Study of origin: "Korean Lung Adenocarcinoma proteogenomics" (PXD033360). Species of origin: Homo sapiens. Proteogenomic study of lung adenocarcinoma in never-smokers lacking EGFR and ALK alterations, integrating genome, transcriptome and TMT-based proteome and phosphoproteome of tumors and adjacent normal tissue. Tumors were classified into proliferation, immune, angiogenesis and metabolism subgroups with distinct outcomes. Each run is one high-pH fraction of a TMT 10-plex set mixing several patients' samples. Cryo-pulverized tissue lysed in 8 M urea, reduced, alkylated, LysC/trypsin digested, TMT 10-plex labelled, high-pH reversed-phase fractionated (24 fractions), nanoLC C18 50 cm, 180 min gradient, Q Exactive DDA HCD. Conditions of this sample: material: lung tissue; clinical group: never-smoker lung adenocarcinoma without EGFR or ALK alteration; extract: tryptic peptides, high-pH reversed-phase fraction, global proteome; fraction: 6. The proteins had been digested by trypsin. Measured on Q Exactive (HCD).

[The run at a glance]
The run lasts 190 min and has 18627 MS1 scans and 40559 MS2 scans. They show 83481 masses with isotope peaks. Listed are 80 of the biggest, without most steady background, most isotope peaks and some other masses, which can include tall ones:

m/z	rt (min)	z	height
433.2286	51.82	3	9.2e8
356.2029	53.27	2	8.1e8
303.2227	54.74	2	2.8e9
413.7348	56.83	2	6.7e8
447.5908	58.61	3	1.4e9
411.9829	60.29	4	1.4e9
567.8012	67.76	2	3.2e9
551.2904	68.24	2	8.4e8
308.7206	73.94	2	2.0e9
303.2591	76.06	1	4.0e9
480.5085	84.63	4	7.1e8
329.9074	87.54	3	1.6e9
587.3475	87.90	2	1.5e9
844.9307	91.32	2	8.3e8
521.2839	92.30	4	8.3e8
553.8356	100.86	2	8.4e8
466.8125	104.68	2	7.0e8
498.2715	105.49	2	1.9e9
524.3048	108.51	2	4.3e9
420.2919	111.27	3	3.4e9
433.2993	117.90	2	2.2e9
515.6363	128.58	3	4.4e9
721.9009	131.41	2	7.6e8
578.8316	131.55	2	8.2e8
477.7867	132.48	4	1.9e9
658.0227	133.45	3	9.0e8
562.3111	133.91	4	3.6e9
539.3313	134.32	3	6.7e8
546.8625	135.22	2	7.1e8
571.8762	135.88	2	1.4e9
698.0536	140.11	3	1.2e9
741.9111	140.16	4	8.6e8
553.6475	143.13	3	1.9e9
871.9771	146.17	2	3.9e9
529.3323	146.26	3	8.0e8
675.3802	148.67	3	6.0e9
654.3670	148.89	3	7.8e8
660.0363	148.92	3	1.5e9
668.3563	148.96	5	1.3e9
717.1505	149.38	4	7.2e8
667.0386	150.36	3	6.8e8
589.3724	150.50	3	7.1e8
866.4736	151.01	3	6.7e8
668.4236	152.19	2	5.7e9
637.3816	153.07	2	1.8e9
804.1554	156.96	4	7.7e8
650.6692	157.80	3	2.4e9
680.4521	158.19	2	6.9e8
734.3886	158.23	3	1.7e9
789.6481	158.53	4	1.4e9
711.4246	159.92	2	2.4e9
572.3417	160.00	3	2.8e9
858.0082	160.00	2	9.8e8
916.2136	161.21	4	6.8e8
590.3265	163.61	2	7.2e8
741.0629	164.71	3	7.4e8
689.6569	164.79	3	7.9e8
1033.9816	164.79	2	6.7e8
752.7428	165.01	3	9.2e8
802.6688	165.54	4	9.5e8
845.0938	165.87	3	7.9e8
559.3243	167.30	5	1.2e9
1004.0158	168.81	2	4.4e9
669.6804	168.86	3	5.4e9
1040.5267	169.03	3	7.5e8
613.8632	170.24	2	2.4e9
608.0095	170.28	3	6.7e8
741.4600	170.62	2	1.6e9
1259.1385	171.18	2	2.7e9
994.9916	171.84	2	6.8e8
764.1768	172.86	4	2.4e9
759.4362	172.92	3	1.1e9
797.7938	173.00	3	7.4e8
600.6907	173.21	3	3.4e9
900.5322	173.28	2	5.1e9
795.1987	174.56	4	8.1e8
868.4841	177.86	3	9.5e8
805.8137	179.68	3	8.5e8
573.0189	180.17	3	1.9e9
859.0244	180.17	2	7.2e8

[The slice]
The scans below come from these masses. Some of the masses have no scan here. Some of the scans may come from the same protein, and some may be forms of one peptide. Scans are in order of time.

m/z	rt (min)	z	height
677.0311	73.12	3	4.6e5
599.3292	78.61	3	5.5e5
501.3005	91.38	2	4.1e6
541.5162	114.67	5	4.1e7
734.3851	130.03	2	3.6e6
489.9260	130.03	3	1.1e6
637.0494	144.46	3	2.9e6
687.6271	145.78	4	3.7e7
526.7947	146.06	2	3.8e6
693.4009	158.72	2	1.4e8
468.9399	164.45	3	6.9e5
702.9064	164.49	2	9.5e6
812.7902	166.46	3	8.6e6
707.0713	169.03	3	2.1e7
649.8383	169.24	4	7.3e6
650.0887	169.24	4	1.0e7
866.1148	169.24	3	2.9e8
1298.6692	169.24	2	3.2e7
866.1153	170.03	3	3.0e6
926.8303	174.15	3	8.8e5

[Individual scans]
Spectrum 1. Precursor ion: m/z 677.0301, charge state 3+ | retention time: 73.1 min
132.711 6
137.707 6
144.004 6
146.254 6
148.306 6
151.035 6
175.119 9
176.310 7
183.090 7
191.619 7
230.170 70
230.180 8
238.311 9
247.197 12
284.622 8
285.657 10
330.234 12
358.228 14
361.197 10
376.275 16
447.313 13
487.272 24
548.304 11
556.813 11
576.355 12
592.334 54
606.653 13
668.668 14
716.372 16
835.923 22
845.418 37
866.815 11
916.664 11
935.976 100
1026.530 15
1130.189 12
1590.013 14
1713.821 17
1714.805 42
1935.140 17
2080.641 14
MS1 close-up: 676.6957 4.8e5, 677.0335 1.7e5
Matches: {"[TMT6plex]-QETQEAPGPREEAK[TMT6plex] via the M+1 peak": "99%"}
Marked peaks:
132.711 6 unknown
137.707 6 unknown
144.004 6 unknown
146.254 6 unknown
148.306 6 unknown
151.035 6 unknown
175.119 9 unknown
176.310 7 unknown
183.090 7 unknown
191.619 7 unknown
230.170 70 whole tag
230.180 8 unknown
238.311 9 unknown
247.197 12 unknown
284.622 8 unknown
285.657 10 unknown
330.234 12 a1
358.228 14 b1
361.197 10 unknown
376.275 16 y1
447.313 13 y2
487.272 24 b2
548.304 11 y8-NH3²⁺
556.813 11 y8²⁺
576.355 12 y3
592.334 54 y9²⁺
606.653 13 unknown
668.668 14 unknown
716.372 16 b4
835.923 22 y13²⁺
845.418 37 b5
866.815 11 unknown
916.664 11 unknown
935.976 100 unknown
1026.530 15 unknown
1130.189 12 unknown
1590.013 14 unknown
1713.821 17 unknown
1714.805 42 unknown
1935.140 17 unknown
2080.641 14 unknown

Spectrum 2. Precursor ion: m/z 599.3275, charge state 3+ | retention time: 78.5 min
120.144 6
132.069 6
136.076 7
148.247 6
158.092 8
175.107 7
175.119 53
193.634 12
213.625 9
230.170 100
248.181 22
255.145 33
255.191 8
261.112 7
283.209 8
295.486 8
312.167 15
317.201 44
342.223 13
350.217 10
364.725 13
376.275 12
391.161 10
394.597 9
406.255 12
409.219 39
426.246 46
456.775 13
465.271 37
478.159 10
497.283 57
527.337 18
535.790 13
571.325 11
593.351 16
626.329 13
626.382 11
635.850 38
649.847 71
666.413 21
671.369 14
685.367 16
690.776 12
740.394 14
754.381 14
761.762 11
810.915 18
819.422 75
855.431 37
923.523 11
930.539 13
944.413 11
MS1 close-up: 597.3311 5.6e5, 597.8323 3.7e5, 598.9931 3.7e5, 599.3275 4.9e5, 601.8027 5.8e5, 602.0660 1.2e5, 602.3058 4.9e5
Matches: {"[TMT6plex]-SPLRQETQEAPGPR via the M+1 peak": "99%"}
Marked peaks:
120.144 6 unknown
132.069 6 unknown
136.076 7 unknown
148.247 6 unknown
158.092 8 y1-NH3
175.107 7 unknown
175.119 53 y1
193.634 12 unknown
213.625 9 y4²⁺
230.170 100 whole tag
248.181 22 unknown
255.145 33 y2-NH3
255.191 8 unknown
261.112 7 unknown
283.209 8 unknown
295.486 8 unknown
312.167 15 y3-NH3
317.201 44 b1
342.223 13 b4²⁺
350.217 10 unknown
364.725 13 unknown
376.275 12 unknown
391.161 10 unknown
394.597 9 unknown
406.255 12 b5²⁺
409.219 39 y4-NH3
426.246 46 y4
456.775 13 unknown
465.271 37 unknown
478.159 10 unknown
497.283 57 y5
527.337 18 b3
535.790 13 unknown
571.325 11 unknown
593.351 16 unknown
626.329 13 y6
626.382 11 unknown
635.850 38 unknown
649.847 71 b9²⁺
666.413 21 b4-NH3
671.369 14 unknown
685.367 16 b10²⁺
690.776 12 unknown
740.394 14 unknown
754.381 14 y7
761.762 11 unknown
810.915 18 unknown
819.422 75 unknown
855.431 37 y8
923.523 11 b6-NH3
930.539 13 unknown
944.413 11 unknown

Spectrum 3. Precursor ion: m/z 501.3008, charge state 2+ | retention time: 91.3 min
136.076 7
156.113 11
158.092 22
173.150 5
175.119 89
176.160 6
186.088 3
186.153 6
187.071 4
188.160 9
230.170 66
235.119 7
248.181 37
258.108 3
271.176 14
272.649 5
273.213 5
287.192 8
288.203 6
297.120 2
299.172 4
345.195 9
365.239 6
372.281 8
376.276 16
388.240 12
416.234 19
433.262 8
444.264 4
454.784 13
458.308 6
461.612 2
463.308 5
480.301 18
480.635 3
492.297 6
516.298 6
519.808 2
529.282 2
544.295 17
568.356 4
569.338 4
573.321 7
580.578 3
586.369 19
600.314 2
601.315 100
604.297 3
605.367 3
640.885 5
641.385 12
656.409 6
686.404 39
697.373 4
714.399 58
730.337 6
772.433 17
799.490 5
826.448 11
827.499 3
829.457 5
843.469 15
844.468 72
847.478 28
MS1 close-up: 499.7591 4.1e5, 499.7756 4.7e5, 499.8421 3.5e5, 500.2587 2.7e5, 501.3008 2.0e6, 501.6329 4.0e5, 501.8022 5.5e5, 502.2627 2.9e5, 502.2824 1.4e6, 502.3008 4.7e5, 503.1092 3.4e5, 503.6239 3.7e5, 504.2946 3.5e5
Matches: {"[TMT6plex]-GEQGLLR": "98%"}
Marked peaks:
136.076 7 unknown
156.113 11 unknown
158.092 22 y1-NH3
173.150 5 unknown
175.119 89 y1
176.160 6 unknown
186.088 3 internal QG
186.153 6 unknown
187.071 4 unknown
188.160 9 unknown
230.170 66 whole tag
235.119 7 unknown
248.181 37 unknown
258.108 3 internal EQ
271.176 14 y2-NH3
272.649 5 unknown
273.213 5 unknown
287.192 8 b1
288.203 6 y2
297.120 2 unknown
299.172 4 internal QGL
345.195 9 unknown
365.239 6 unknown
372.281 8 unknown
376.276 16 unknown
388.240 12 a2
416.234 19 b2
433.262 8 unknown
444.264 4 unknown
454.784 13 unknown
458.308 6 y4
461.612 2 unknown
463.308 5 unknown
480.301 18 unknown
480.635 3 unknown
492.297 6 parent-H2O²⁺
516.298 6 a3
519.808 2 unknown
529.282 2 unknown
544.295 17 b3
568.356 4 unknown
569.338 4 y5-NH3
573.321 7 a4
580.578 3 unknown
586.369 19 y5
600.314 2 unknown
601.315 100 b4
604.297 3 unknown
605.367 3 unknown
640.885 5 unknown
641.385 12 unknown
656.409 6 unknown
686.404 39 a5
697.373 4 b5-NH3
714.399 58 b5
730.337 6 unknown
772.433 17 unknown
799.490 5 unknown
826.448 11 unknown
827.499 3 unknown
829.457 5 unknown
843.469 15 unknown
844.468 72 unknown
847.478 28 unknown

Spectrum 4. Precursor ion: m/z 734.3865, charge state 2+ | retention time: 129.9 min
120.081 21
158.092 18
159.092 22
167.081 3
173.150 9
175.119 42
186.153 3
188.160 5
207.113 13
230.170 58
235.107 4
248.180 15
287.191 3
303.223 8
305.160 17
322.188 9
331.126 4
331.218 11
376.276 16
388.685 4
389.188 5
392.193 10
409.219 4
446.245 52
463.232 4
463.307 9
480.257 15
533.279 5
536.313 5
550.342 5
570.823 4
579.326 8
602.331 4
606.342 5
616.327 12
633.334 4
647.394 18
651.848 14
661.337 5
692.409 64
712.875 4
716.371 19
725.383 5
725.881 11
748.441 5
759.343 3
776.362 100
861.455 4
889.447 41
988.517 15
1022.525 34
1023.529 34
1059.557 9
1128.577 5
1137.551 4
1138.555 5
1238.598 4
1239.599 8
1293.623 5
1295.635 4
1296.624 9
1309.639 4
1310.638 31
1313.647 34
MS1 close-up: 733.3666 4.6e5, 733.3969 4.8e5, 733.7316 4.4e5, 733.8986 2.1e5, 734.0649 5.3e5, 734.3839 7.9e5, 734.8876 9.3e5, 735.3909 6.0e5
Matches: {"[TMT6plex]-TDSQDLVASFR": "99%"}
Marked peaks:
120.081 21 immonium F
158.092 18 y1-NH3
159.092 22 unknown
167.081 3 unknown
173.150 9 unknown
175.119 42 y1
186.153 3 unknown
188.160 5 unknown
207.113 13 internal SF-CO
230.170 58 whole tag
235.107 4 internal SF
248.180 15 unknown
287.191 3 unknown
303.223 8 a1
305.160 17 y2-NH3
322.188 9 y2
331.126 4 internal DSQ
331.218 11 b1
376.276 16 unknown
388.685 4 unknown
389.188 5 unknown
392.193 10 y3-NH3
409.219 4 y3
446.245 52 b2
463.232 4 y4-NH3
463.307 9 unknown
480.257 15 y4
533.279 5 b3
536.313 5 unknown
550.342 5 unknown
570.823 4 unknown
579.326 8 y5
602.331 4 unknown
606.342 5 unknown
616.327 12 unknown
633.334 4 unknown
647.394 18 unknown
651.848 14 unknown
661.337 5 b4
692.409 64 y6
712.875 4 unknown
716.371 19 unknown
725.383 5 parent-H2O²⁺
725.881 11 unknown
748.441 5 unknown
759.343 3 b5-NH3
776.362 100 b5
861.455 4 a6
889.447 41 b6
988.517 15 b7
1022.525 34 y9
1023.529 34 y9 M+1
1059.557 9 b8
1128.577 5 b9-H2O
1137.551 4 y10
1138.555 5 y10 M+1
1238.598 4 unknown
1239.599 8 unknown
1293.623 5 unknown
1295.635 4 unknown
1296.624 9 unknown
1309.639 4 unknown
1310.638 31 unknown
1313.647 34 unknown

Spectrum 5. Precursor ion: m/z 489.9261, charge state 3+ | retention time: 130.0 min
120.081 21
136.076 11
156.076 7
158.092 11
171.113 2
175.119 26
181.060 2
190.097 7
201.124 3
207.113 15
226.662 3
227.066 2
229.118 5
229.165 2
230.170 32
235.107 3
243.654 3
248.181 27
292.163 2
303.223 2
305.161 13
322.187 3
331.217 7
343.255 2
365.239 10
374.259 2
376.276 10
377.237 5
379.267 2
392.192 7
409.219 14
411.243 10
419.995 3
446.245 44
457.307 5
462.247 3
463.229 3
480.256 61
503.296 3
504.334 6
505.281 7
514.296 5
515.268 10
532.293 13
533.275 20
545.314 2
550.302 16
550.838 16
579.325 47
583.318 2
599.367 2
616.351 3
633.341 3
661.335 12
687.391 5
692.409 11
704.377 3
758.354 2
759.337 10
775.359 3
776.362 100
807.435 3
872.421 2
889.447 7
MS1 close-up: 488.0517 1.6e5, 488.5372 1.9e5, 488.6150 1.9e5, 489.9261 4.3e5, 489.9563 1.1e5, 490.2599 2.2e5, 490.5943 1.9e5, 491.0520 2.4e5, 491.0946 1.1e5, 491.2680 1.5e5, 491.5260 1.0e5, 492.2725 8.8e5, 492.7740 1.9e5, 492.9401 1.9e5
The same neutral mass as scan 4, in a different charge state and at about the same time. Recurring here: that scan's b5, b6, y1, y2, y3, y4, y5 and y6.
Matches: {"[TMT6plex]-TDSQDLVASFR": "99%"}
Marked peaks:
120.081 21 immonium F
136.076 11 unknown
156.076 7 unknown
158.092 11 y1-NH3
171.113 2 internal VA
175.119 26 y1
181.060 2 unknown
190.097 7 unknown
201.124 3 internal DL-CO
207.113 15 internal SF-CO
226.662 3 unknown
227.066 2 unknown
229.118 5 internal DL
229.165 2 unknown
230.170 32 whole tag
235.107 3 internal SF
243.654 3 unknown
248.181 27 unknown
292.163 2 unknown
303.223 2 a1
305.161 13 y2-NH3
322.187 3 y2
331.217 7 b1
343.255 2 unknown
365.239 10 unknown
374.259 2 unknown
376.276 10 unknown
377.237 5 unknown
379.267 2 unknown
392.192 7 y3-NH3
409.219 14 y3
411.243 10 unknown
419.995 3 unknown
446.245 44 b2
457.307 5 unknown
462.247 3 y4-H2O
463.229 3 y4-NH3
480.256 61 y4
503.296 3 unknown
504.334 6 unknown
505.281 7 a3
514.296 5 unknown
515.268 10 b3-H2O
532.293 13 unknown
533.275 20 b3
545.314 2 unknown
550.302 16 unknown
550.838 16 unknown
579.325 47 y5
583.318 2 unknown
599.367 2 unknown
616.351 3 unknown
633.341 3 a4
661.335 12 b4
687.391 5 unknown
692.409 11 y6
704.377 3 unknown
758.354 2 b5-H2O
759.337 10 b5-NH3
775.359 3 unknown
776.362 100 b5
807.435 3 y7
872.421 2 b6-NH3
889.447 7 b6

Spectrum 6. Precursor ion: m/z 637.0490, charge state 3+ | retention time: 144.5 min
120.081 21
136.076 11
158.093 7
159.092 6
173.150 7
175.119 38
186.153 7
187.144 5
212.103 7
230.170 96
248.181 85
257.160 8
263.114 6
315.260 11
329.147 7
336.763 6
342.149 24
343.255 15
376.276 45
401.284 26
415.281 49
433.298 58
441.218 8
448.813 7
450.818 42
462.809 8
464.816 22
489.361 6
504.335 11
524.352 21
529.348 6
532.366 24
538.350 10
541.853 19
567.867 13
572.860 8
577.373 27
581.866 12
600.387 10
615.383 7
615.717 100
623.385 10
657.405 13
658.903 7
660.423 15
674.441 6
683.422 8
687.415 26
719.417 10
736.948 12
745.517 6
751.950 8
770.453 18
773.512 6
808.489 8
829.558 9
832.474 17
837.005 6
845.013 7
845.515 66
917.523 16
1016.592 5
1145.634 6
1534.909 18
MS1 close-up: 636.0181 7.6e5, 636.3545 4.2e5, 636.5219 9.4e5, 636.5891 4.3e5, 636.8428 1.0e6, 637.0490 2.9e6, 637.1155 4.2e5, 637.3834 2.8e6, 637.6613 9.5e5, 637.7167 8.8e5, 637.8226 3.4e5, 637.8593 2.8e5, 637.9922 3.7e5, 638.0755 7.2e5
Matches: {"[TMT6plex]-LK[TMT6plex]EVFSM[Oxidation]AGVVVR": "99%"}
Marked peaks:
120.081 21 immonium F
136.076 11 unknown
158.093 7 y1-NH3
159.092 6 unknown
173.150 7 unknown
175.119 38 y1
186.153 7 unknown
187.144 5 unknown
212.103 7 unknown
230.170 96 whole tag
248.181 85 unknown
257.160 8 y2-NH3
263.114 6 unknown
315.260 11 a1
329.147 7 unknown
336.763 6 unknown
342.149 24 unknown
343.255 15 b1
376.276 45 unknown
401.284 26 unknown
415.281 49 b3²⁺
433.298 58 unknown
441.218 8 unknown
448.813 7 unknown
450.818 42 unknown
462.809 8 unknown
464.816 22 b4²⁺
489.361 6 unknown
504.335 11 unknown
524.352 21 unknown
529.348 6 y5
532.366 24 unknown
538.350 10 b5²⁺
541.853 19 unknown
567.867 13 unknown
572.860 8 b6-H2O²⁺
577.373 27 unknown
581.866 12 b6²⁺
600.387 10 y6
615.383 7 unknown
615.717 100 parent-CH4SO³⁺
623.385 10 unknown
657.405 13 unknown
658.903 7 unknown
660.423 15 unknown
674.441 6 unknown
683.422 8 y7-CH4SO
687.415 26 unknown
719.417 10 b9²⁺
736.948 12 unknown
745.517 6 unknown
751.950 8 unknown
770.453 18 y8-CH4SO
773.512 6 unknown
808.489 8 unknown
829.558 9 b3
832.474 17 unknown
837.005 6 unknown
845.013 7 unknown
845.515 66 unknown
917.523 16 y9-CH4SO
1016.592 5 y10-CH4SO
1145.634 6 y11-CH4SO
1534.909 18 unknown

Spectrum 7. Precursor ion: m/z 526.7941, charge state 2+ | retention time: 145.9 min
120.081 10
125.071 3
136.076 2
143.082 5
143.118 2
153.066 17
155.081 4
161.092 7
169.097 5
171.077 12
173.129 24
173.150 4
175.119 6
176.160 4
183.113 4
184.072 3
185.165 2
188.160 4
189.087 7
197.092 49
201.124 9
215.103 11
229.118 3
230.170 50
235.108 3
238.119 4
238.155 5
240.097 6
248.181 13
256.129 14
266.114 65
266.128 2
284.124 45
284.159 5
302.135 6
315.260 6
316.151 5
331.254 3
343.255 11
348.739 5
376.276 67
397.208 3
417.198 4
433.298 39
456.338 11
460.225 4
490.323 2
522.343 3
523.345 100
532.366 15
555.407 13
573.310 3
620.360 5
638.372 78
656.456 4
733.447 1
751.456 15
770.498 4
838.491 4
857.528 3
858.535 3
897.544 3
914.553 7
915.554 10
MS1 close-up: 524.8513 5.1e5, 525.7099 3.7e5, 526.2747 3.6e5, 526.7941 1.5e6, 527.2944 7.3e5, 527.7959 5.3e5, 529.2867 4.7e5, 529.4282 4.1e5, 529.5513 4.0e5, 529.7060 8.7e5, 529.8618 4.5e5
Matches: {"[Acetyl]-ATSLDFK[TMT6plex]": "99%"}
Marked peaks:
120.081 10 immonium F
125.071 3 unknown
136.076 2 unknown
143.082 5 unknown
143.118 2 unknown
153.066 17 unknown
155.081 4 unknown
161.092 7 internal TS-CO
169.097 5 unknown
171.077 12 internal TS-H2O
173.129 24 internal SL-CO
173.150 4 unknown
175.119 6 unknown
176.160 4 unknown
183.113 4 internal SL-H2O
184.072 3 unknown
185.165 2 unknown
188.160 4 unknown
189.087 7 internal TS
197.092 49 b2-H2O
201.124 9 internal SL
215.103 11 b2
229.118 3 internal LD
230.170 50 whole tag
235.108 3 unknown
238.119 4 unknown
238.155 5 unknown
240.097 6 unknown
248.181 13 unknown
256.129 14 unknown
266.114 65 unknown
266.128 2 unknown
284.124 45 b3-H2O
284.159 5 unknown
302.135 6 b3
315.260 6 unknown
316.151 5 internal SLD
331.254 3 unknown
343.255 11 unknown
348.739 5 unknown
376.276 67 y1
397.208 3 b4-H2O
417.198 4 internal TSLD
433.298 39 unknown
456.338 11 unknown
460.225 4 unknown
490.323 2 unknown
522.343 3 unknown
523.345 100 y2
532.366 15 unknown
555.407 13 unknown
573.310 3 unknown
620.360 5 y3-H2O
638.372 78 y3
656.456 4 unknown
733.447 1 y4-H2O
751.456 15 y4
770.498 4 unknown
838.491 4 y5
857.528 3 unknown
858.535 3 unknown
897.544 3 unknown
914.553 7 unknown
915.554 10 unknown

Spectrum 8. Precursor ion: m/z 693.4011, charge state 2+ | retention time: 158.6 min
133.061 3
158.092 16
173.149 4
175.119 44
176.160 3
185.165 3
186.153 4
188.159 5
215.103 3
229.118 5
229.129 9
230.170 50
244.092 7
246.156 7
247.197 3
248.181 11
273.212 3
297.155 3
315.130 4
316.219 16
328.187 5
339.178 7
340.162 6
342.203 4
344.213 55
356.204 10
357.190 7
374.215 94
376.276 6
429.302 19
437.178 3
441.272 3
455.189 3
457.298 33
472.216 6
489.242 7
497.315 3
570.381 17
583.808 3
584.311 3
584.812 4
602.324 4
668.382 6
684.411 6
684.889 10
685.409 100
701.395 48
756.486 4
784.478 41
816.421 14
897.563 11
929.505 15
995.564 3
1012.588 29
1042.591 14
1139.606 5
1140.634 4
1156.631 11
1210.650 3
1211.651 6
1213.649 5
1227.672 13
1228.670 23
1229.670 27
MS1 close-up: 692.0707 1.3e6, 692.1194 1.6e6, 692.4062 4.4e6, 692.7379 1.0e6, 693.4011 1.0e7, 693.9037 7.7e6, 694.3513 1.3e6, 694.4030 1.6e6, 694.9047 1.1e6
Matches: {"[TMT6plex]-NLLDVIDQAR": "99%"}
Marked peaks:
133.061 3 unknown
158.092 16 y1-NH3
173.149 4 unknown
175.119 44 y1
176.160 3 unknown
185.165 3 unknown
186.153 4 unknown
188.159 5 unknown
215.103 3 internal DV
229.118 5 internal LD
229.129 9 y2-NH3
230.170 50 whole tag
244.092 7 internal DQ
246.156 7 y2
247.197 3 unknown
248.181 11 unknown
273.212 3 unknown
297.155 3 unknown
315.130 4 internal DQA
316.219 16 a1
328.187 5 internal LDV
339.178 7 unknown
340.162 6 unknown
342.203 4 internal LLD
344.213 55 b1
356.204 10 y3-H2O
357.190 7 y3-NH3
374.215 94 y3
376.276 6 unknown
429.302 19 a2
437.178 3 unknown
441.272 3 internal LLDV
455.189 3 unknown
457.298 33 b2
472.216 6 y4-NH3
489.242 7 y4
497.315 3 unknown
570.381 17 b3
583.808 3 unknown
584.311 3 y5-H2O
584.812 4 unknown
602.324 4 y5
668.382 6 b4-NH3
684.411 6 unknown
684.889 10 parent-NH3²⁺
685.409 100 b4
701.395 48 y6
756.486 4 a5
784.478 41 b5
816.421 14 y7
897.563 11 b6
929.505 15 y8
995.564 3 b7-NH3
1012.588 29 b7
1042.591 14 y9
1139.606 5 unknown
1140.634 4 unknown
1156.631 11 unknown
1210.650 3 unknown
1211.651 6 unknown
1213.649 5 unknown
1227.672 13 unknown
1228.670 23 unknown
1229.670 27 unknown

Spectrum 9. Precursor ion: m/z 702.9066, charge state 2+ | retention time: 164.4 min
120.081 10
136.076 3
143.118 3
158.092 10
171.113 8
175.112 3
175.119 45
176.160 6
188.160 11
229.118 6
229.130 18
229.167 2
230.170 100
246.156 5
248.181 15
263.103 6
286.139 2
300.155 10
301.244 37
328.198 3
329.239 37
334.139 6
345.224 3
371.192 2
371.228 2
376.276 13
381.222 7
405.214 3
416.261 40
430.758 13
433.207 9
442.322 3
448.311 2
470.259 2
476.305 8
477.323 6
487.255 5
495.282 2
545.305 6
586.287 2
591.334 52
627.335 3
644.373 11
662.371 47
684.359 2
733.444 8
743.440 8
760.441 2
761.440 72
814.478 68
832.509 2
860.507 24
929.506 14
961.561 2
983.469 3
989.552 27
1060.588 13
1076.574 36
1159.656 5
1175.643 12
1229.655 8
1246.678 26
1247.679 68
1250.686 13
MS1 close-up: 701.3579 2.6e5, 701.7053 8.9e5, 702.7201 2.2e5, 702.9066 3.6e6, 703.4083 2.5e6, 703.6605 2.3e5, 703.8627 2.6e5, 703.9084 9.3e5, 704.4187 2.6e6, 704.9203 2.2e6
Matches: {"[TMT6plex]-VFDAVVEAVAR": "99%"}
Marked peaks:
120.081 10 immonium F
136.076 3 unknown
143.118 3 internal AV-CO
158.092 10 y1-NH3
171.113 8 internal AV
175.112 3 unknown
175.119 45 y1
176.160 6 unknown
188.160 11 unknown
229.118 6 internal VE
229.130 18 y2-NH3
229.167 2 unknown
230.170 100 whole tag
246.156 5 y2
248.181 15 unknown
263.103 6 internal FD
286.139 2 internal DAV
300.155 10 internal VEA
301.244 37 a1
328.198 3 y3-NH3
329.239 37 b1
334.139 6 internal FDA
345.224 3 y3
371.192 2 internal EAVA
371.228 2 unknown
376.276 13 unknown
381.222 7 unknown
405.214 3 unknown
416.261 40 y4
430.758 13 unknown
433.207 9 internal FDAV
442.322 3 unknown
448.311 2 a2
470.259 2 unknown
476.305 8 b2
477.323 6 unknown
487.255 5 unknown
495.282 2 unknown
545.305 6 y5
586.287 2 unknown
591.334 52 b3
627.335 3 unknown
644.373 11 y6
662.371 47 b4
684.359 2 unknown
733.444 8 a5
743.440 8 y7
760.441 2 unknown
761.440 72 b5
814.478 68 y8
832.509 2 a6
860.507 24 b6
929.506 14 y9
961.561 2 a7
983.469 3 unknown
989.552 27 b7
1060.588 13 b8
1076.574 36 y10
1159.656 5 b9
1175.643 12 unknown
1229.655 8 unknown
1246.678 26 unknown
1247.679 68 unknown
1250.686 13 unknown

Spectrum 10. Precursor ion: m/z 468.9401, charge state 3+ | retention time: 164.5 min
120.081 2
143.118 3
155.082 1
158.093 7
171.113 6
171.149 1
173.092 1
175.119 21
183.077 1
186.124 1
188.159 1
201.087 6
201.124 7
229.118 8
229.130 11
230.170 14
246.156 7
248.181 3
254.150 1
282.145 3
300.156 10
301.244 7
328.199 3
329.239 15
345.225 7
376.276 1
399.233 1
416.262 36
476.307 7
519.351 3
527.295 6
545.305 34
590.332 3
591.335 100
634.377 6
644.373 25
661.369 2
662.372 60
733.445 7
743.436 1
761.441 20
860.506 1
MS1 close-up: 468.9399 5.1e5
Same neutral mass as scan 9, in a different charge state and at about the same time. Shared peaks include that scan's b6, y1, y2, y3, y4, y5, y6 and y7.
Matches: {"[TMT6plex]-VFDAVVEAVAR": "99%"}
Marked peaks:
120.081 2 immonium F
143.118 3 internal AV-CO
155.082 1 unknown
158.093 7 y1-NH3
171.113 6 internal AV
171.149 1 unknown
173.092 1 internal EA-CO
175.119 21 y1
183.077 1 internal EA-H2O
186.124 1 unknown
188.159 1 unknown
201.087 6 internal EA
201.124 7 internal VE-CO
229.118 8 internal VE
229.130 11 y2-NH3
230.170 14 whole tag
246.156 7 y2
248.181 3 unknown
254.150 1 unknown
282.145 3 internal VEA-H2O
300.156 10 internal VEA
301.244 7 a1
328.199 3 y3-NH3
329.239 15 b1
345.225 7 y3
376.276 1 unknown
399.233 1 y4-NH3
416.262 36 y4
476.307 7 b2
519.351 3 unknown
527.295 6 y5-H2O
545.305 34 y5
590.332 3 unknown
591.335 100 b3
634.377 6 a4
644.373 25 y6
661.369 2 unknown
662.372 60 b4
733.445 7 a5
743.436 1 y7
761.441 20 b5
860.506 1 b6

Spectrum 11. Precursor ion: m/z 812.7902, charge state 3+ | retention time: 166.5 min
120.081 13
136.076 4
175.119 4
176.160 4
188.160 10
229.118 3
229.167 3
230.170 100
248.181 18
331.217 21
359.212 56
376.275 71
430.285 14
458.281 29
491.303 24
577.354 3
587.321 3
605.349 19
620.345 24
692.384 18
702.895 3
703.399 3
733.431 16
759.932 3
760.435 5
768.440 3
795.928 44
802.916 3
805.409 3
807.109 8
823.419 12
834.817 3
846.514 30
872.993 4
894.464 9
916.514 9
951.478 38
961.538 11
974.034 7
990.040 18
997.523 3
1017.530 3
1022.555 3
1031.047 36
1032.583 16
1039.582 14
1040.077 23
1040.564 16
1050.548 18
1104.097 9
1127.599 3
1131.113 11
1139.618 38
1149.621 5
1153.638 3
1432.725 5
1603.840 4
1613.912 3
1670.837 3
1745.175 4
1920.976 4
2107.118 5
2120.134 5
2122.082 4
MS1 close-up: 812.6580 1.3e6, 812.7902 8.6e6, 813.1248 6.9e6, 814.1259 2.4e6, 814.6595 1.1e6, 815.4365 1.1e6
Matches: {"[TMT6plex]-EVFSMAGVVVRADILEDK[TMT6plex]": "99%"}
Marked peaks:
120.081 13 immonium F
136.076 4 unknown
175.119 4 unknown
176.160 4 unknown
188.160 10 unknown
229.118 3 internal DI
229.167 3 unknown
230.170 100 whole tag
248.181 18 unknown
331.217 21 a1
359.212 56 b1
376.275 71 y1
430.285 14 a2
458.281 29 b2
491.303 24 y2
577.354 3 a3
587.321 3 unknown
605.349 19 b3
620.345 24 y3
692.384 18 b4
702.895 3 b11²⁺
703.399 3 b11²⁺ M+1
733.431 16 y4
759.932 3 unknown
760.435 5 unknown
768.440 3 unknown
795.928 44 b13²⁺
802.916 3 unknown
805.409 3 b5-H2O
807.109 8 parent-NH3³⁺
823.419 12 b5
834.817 3 unknown
846.514 30 y5
872.993 4 y14²⁺
894.464 9 b6
916.514 9 y15²⁺
951.478 38 b7
961.538 11 y6
974.034 7 unknown
990.040 18 y16²⁺
997.523 3 unknown
1017.530 3 unknown
1022.555 3 a8
1031.047 36 b17²⁺
1032.583 16 y7
1039.582 14 y17²⁺
1040.077 23 y17²⁺ M+1
1040.564 16 unknown
1050.548 18 b8
1104.097 9 unknown
1127.599 3 unknown
1131.113 11 unknown
1139.618 38 unknown
1149.621 5 b9
1153.638 3 unknown
1432.725 5 unknown
1603.840 4 unknown
1613.912 3 unknown
1670.837 3 unknown
1745.175 4 unknown
1920.976 4 unknown
2107.118 5 unknown
2120.134 5 unknown
2122.082 4 unknown

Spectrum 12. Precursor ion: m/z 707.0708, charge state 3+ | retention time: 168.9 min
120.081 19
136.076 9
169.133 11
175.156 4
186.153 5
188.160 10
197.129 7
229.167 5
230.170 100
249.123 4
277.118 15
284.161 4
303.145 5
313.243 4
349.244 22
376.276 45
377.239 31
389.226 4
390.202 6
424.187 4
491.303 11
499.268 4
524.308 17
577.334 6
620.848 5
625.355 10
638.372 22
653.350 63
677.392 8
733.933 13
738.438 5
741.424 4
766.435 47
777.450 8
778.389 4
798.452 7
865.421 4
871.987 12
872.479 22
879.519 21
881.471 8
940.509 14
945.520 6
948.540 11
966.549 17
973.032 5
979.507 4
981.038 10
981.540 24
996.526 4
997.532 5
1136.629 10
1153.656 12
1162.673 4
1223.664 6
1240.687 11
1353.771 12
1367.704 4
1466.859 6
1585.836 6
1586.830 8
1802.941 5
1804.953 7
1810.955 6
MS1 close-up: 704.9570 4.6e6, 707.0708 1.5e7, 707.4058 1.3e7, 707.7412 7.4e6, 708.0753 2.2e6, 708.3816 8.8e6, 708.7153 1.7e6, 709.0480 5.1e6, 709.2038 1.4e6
Matches: {"[TMT6plex]-FFEILSPVYRFDK[TMT6plex]": "99%"}
Marked peaks:
120.081 19 immonium F
136.076 9 immonium Y
169.133 11 internal PV-CO
175.156 4 unknown
186.153 5 unknown
188.160 10 unknown
197.129 7 internal PV
229.167 5 unknown
230.170 100 whole tag
249.123 4 internal FE-CO
277.118 15 internal FE
284.161 4 internal SPV
303.145 5 unknown
313.243 4 unknown
349.244 22 a1
376.276 45 y1
377.239 31 b1
389.226 4 y4-NH3²⁺
390.202 6 internal FEI
424.187 4 unknown
491.303 11 y2
499.268 4 unknown
524.308 17 b2
577.334 6 y7²⁺
620.848 5 y8²⁺
625.355 10 a3
638.372 22 y3
653.350 63 b3
677.392 8 y9²⁺
733.933 13 y10²⁺
738.438 5 a4
741.424 4 b10²⁺
766.435 47 b4
777.450 8 y4-NH3
778.389 4 internal PVYRFD
798.452 7 y11²⁺
865.421 4 unknown
871.987 12 y12²⁺
872.479 22 unknown
879.519 21 b5
881.471 8 unknown
940.509 14 y5-NH3
945.520 6 unknown
948.540 11 b6-H2O
966.549 17 b6
973.032 5 unknown
979.507 4 unknown
981.038 10 unknown
981.540 24 unknown
996.526 4 unknown
997.532 5 unknown
1136.629 10 y7-NH3
1153.656 12 y7
1162.673 4 b8
1223.664 6 y8-NH3
1240.687 11 y8
1353.771 12 y9
1367.704 4 unknown
1466.859 6 y10
1585.836 6 unknown
1586.830 8 unknown
1802.941 5 unknown
1804.953 7 unknown
1810.955 6 unknown

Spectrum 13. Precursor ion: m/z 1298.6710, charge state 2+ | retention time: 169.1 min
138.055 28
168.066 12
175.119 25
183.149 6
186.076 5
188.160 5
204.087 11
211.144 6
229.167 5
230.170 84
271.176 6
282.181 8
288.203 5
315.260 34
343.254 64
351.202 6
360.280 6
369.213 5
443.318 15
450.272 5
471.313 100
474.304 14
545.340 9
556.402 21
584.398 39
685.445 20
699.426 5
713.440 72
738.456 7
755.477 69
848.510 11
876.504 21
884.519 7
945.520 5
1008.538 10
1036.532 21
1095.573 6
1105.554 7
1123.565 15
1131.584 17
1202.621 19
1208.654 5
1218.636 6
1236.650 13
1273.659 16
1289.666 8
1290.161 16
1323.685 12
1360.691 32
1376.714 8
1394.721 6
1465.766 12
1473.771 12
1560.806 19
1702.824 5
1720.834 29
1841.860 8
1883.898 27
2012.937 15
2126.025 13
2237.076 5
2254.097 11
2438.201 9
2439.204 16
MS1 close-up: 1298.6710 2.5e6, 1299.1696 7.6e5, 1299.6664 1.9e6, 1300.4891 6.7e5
Matches: {"[TMT6plex]-LQLEYC[Carbamidomethyl]SLSAASC[Carbamidomethyl]EPLASVLR": "99%"}
Marked peaks:
138.055 28 unknown
168.066 12 unknown
175.119 25 y1
183.149 6 internal PL-CO
186.076 5 unknown
188.160 5 unknown
204.087 11 unknown
211.144 6 internal PL
229.167 5 unknown
230.170 84 whole tag
271.176 6 y2-NH3
282.181 8 internal PLA
288.203 5 y2
315.260 34 a1
343.254 64 b1
351.202 6 unknown
360.280 6 unknown
369.213 5 internal PLAS
443.318 15 a2
450.272 5 unknown
471.313 100 b2
474.304 14 y4
545.340 9 y5
556.402 21 a3
584.398 39 b3
685.445 20 a4
699.426 5 unknown
713.440 72 b4
738.456 7 y7-NH3
755.477 69 y7
848.510 11 a5
876.504 21 b5
884.519 7 y8
945.520 5 unknown
1008.538 10 a6
1036.532 21 b6
1095.573 6 a7
1105.554 7 b7-H2O
1123.565 15 b7
1131.584 17 y10
1202.621 19 y11
1208.654 5 a8
1218.636 6 b8-H2O
1236.650 13 b8
1273.659 16 y12
1289.666 8 parent-H2O²⁺
1290.161 16 parent-NH3²⁺
1323.685 12 b9
1360.691 32 y13
1376.714 8 b10-H2O
1394.721 6 b10
1465.766 12 b11
1473.771 12 y14
1560.806 19 y15
1702.824 5 y16-H2O
1720.834 29 y16
1841.860 8 b14
1883.898 27 y17
2012.937 15 y18
2126.025 13 y19
2237.076 5 y20-NH3
2254.097 11 y20
2438.201 9 unknown
2439.204 16 unknown

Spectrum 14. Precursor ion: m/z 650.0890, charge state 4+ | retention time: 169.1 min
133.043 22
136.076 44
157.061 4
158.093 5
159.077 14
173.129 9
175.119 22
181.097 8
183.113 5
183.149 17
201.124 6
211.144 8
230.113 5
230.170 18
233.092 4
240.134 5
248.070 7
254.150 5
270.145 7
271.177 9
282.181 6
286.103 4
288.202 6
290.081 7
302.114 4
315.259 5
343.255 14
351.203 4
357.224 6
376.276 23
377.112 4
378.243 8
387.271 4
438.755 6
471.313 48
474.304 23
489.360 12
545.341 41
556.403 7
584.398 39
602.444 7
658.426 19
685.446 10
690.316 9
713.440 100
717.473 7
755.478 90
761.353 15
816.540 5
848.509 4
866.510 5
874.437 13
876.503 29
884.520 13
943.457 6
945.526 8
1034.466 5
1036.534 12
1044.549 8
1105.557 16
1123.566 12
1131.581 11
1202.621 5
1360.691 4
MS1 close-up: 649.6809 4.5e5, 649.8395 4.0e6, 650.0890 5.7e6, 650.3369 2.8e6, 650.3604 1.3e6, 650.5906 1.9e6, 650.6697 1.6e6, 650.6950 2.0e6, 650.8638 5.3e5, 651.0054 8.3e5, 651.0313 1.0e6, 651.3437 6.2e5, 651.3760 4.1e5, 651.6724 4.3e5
Matches: {"[TMT6plex]-LQLEYC[Carbamidomethyl]SLSAASC[Carbamidomethyl]EPLASVLR via the M+1 peak": "99%"}
Marked peaks:
133.043 22 immonium C(cam)
136.076 44 immonium Y
157.061 4 unknown
158.093 5 y1-NH3
159.077 14 internal SA
173.129 9 internal SL-CO
175.119 22 y1
181.097 8 unknown
183.113 5 internal SL-H2O
183.149 17 internal PL-CO
201.124 6 internal SL
211.144 8 internal PL
230.113 5 internal SAA
230.170 18 whole tag
233.092 4 unknown
240.134 5 unknown
248.070 7 internal C[Carbamidomethyl]S
254.150 5 unknown
270.145 7 unknown
271.177 9 y2-NH3
282.181 6 internal PLA
286.103 4 unknown
288.202 6 y2
290.081 7 internal C[Carbamidomethyl]E
302.114 4 unknown
315.259 5 a1
343.255 14 b1
351.203 4 unknown
357.224 6 unknown
376.276 23 unknown
377.112 4 internal SC[Carbamidomethyl]E
378.243 8 y7²⁺
387.271 4 y3
438.755 6 unknown
471.313 48 b2
474.304 23 y4
489.360 12 unknown
545.341 41 y5
556.403 7 a3
584.398 39 b3
602.444 7 unknown
658.426 19 y6
685.446 10 a4
690.316 9 unknown
713.440 100 b4
717.473 7 unknown
755.478 90 y7
761.353 15 unknown
816.540 5 unknown
848.509 4 a5
866.510 5 y8-H2O
874.437 13 unknown
876.503 29 b5
884.520 13 y8
943.457 6 unknown
945.526 8 unknown
1034.466 5 unknown
1036.534 12 b6
1044.549 8 y9
1105.557 16 b7-H2O
1123.566 12 b7
1131.581 11 y10
1202.621 5 y11
1360.691 4 y13

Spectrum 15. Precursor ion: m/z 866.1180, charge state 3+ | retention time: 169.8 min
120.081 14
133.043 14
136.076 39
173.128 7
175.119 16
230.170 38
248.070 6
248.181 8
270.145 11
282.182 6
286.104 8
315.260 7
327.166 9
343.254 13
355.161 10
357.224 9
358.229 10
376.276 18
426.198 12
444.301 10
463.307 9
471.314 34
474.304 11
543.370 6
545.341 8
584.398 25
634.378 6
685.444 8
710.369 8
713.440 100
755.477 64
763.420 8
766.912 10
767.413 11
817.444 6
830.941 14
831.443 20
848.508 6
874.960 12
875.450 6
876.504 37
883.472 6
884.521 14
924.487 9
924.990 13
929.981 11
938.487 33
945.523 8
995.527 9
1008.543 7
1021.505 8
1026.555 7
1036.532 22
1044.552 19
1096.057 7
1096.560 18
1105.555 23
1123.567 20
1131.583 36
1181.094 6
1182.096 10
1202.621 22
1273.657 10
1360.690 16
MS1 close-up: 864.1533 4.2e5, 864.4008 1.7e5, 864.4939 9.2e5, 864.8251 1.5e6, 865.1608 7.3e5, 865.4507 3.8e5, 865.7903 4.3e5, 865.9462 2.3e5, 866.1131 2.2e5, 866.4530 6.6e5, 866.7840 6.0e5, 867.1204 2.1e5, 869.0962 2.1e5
The same neutral mass as scan 13, in a different charge state. Recurring here: that scan's y4, y5, y7, y8, y10, y11, y12 and y13.
Matches: {"[TMT6plex]-LQLEYC[Carbamidomethyl]SLSAASC[Carbamidomethyl]EPLASVLR": "99%"}
Marked peaks:
120.081 14 unknown
133.043 14 immonium C(cam)
136.076 39 immonium Y
173.128 7 unknown
175.119 16 y1
230.170 38 whole tag
248.070 6 internal C[Carbamidomethyl]S
248.181 8 unknown
270.145 11 unknown
282.182 6 internal PLA
286.104 8 unknown
315.260 7 a1
327.166 9 unknown
343.254 13 b1
355.161 10 unknown
357.224 9 unknown
358.229 10 unknown
376.276 18 unknown
426.198 12 unknown
444.301 10 unknown
463.307 9 unknown
471.314 34 b2
474.304 11 y4
543.370 6 unknown
545.341 8 y5
584.398 25 b3
634.378 6 unknown
685.444 8 a4
710.369 8 unknown
713.440 100 b4
755.477 64 y7
763.420 8 unknown
766.912 10 unknown
767.413 11 unknown
817.444 6 unknown
830.941 14 unknown
831.443 20 unknown
848.508 6 a5
874.960 12 unknown
875.450 6 unknown
876.504 37 b5
883.472 6 unknown
884.521 14 y8
924.487 9 unknown
924.990 13 unknown
929.981 11 unknown
938.487 33 unknown
945.523 8 unknown
995.527 9 unknown
1008.543 7 a6
1021.505 8 unknown
1026.555 7 unknown
1036.532 22 b6
1044.552 19 y9
1096.057 7 unknown
1096.560 18 unknown
1105.555 23 b7-H2O
1123.567 20 b7
1131.583 36 y10
1181.094 6 unknown
1182.096 10 unknown
1202.621 22 y11
1273.657 10 y12
1360.690 16 y13

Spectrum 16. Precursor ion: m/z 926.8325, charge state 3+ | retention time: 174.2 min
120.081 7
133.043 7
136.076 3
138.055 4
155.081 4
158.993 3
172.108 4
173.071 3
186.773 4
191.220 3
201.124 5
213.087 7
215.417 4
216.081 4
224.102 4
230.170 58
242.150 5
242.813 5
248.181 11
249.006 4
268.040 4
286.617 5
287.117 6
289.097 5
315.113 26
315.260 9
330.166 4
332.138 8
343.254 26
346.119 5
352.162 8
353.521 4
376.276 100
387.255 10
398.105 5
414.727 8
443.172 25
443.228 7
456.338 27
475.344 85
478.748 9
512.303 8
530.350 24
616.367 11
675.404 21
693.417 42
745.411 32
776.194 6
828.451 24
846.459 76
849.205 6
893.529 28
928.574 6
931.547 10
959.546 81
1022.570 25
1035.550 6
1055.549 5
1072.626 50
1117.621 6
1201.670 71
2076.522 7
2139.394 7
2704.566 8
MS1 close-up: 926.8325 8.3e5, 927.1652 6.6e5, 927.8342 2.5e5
Matches: {"[TMT6plex]-LLC[Carbamidomethyl]ETLLEPGC[Carbamidomethyl]QLESLW[Dioxidation]VK[TMT6plex]": "90%"}
Marked peaks:
120.081 7 unknown
133.043 7 immonium C(cam)
136.076 3 unknown
138.055 4 unknown
155.081 4 internal PG
158.993 3 unknown
172.108 4 unknown
173.071 3 unknown
186.773 4 unknown
191.220 3 unknown
201.124 5 internal SL
213.087 7 unknown
215.417 4 unknown
216.081 4 unknown
224.102 4 unknown
230.170 58 whole tag
242.150 5 internal QL
242.813 5 unknown
248.181 11 unknown
249.006 4 unknown
268.040 4 unknown
286.617 5 unknown
287.117 6 unknown
289.097 5 internal C[Carbamidomethyl]Q
315.113 26 internal PGC[Carbamidomethyl]
315.260 9 a1
330.166 4 internal LES
332.138 8 unknown
343.254 26 b1
346.119 5 internal GC[Carbamidomethyl]Q
352.162 8 unknown
353.521 4 unknown
376.276 100 y1
387.255 10 unknown
398.105 5 unknown
414.727 8 unknown
443.172 25 internal PGC[Carbamidomethyl]Q
443.228 7 unknown
456.338 27 b2
475.344 85 y2
478.748 9 unknown
512.303 8 unknown
530.350 24 unknown
616.367 11 b3
675.404 21 y3-H2O
693.417 42 y3
745.411 32 b4
776.194 6 unknown
828.451 24 b5-H2O
846.459 76 b5
849.205 6 unknown
893.529 28 y5
928.574 6 unknown
931.547 10 a6
959.546 81 b6
1022.570 25 y6
1035.550 6 unknown
1055.549 5 unknown
1072.626 50 b7
1117.621 6 unknown
1201.670 71 b8
2076.522 7 unknown
2139.394 7 unknown
2704.566 8 unknown

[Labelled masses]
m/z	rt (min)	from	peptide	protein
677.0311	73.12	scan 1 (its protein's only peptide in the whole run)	[TMT6plex]-QETQEAPGPREEAK[TMT6plex] via the M+1 peak	CGREF1 (rests on one peptide)
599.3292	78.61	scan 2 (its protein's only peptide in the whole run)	[TMT6plex]-SPLRQETQEAPGPR via the M+1 peak	CGREF1 (rests on one peptide)
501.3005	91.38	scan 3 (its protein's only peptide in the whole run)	[TMT6plex]-GEQGLLR	TPD52 (or a close relative) (rests on one peptide)
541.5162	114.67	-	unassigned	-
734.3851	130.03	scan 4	[TMT6plex]-TDSQDLVASFR	RBBP5
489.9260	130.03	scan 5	[TMT6plex]-TDSQDLVASFR	RBBP5
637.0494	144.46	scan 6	[TMT6plex]-LK[TMT6plex]EVFSM[Oxidation]AGVVVR	HNRNPM
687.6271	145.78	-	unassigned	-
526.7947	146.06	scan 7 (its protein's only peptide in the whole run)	[Acetyl]-ATSLDFK[TMT6plex]	NXT2 (rests on one peptide)
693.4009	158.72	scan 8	[TMT6plex]-NLLDVIDQAR	PTK2
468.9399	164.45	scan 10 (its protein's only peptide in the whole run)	[TMT6plex]-VFDAVVEAVAR	BACE2 (rests on one peptide)
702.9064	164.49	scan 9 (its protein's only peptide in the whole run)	[TMT6plex]-VFDAVVEAVAR	BACE2 (rests on one peptide)
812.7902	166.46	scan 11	[TMT6plex]-EVFSMAGVVVRADILEDK[TMT6plex]	HNRNPM
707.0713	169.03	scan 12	[TMT6plex]-FFEILSPVYRFDK[TMT6plex]	PTK2
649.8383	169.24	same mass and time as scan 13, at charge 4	[TMT6plex]-LQLEYC[Carbamidomethyl]SLSAASC[Carbamidomethyl]EPLASVLR	RNH1
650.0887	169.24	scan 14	[TMT6plex]-LQLEYC[Carbamidomethyl]SLSAASC[Carbamidomethyl]EPLASVLR via the M+1 peak	RNH1
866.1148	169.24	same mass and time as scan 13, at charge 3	[TMT6plex]-LQLEYC[Carbamidomethyl]SLSAASC[Carbamidomethyl]EPLASVLR	RNH1
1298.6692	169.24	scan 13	[TMT6plex]-LQLEYC[Carbamidomethyl]SLSAASC[Carbamidomethyl]EPLASVLR	RNH1
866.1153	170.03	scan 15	[TMT6plex]-LQLEYC[Carbamidomethyl]SLSAASC[Carbamidomethyl]EPLASVLR	RNH1
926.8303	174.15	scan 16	[TMT6plex]-LLC[Carbamidomethyl]ETLLEPGC[Carbamidomethyl]QLESLW[Dioxidation]VK[TMT6plex]	RNH1

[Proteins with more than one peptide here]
- Scans 1 and 2: 2 peptides of Cell growth regulator with EF hand domain protein 1 (CGREF1, Q99674). These scans cover residues 175-192 of its 318 residues.
- Scans 6 and 11: 2 peptides of Heterogeneous nuclear ribonucleoprotein M (HNRNPM, P52272). These scans cover residues 220-239 of its 730 residues.
- Scans 8 and 12: 2 peptides of Focal adhesion kinase 1 (PTK2, Q05397). These scans cover residues 243-255 and 1033-1042 of its 1052 residues.
- Scans 13, 14, 15 and 16: 2 peptides of Ribonuclease inhibitor (RNH1, P13489). These scans cover residues 147-167 and 303-321 of its 461 residues.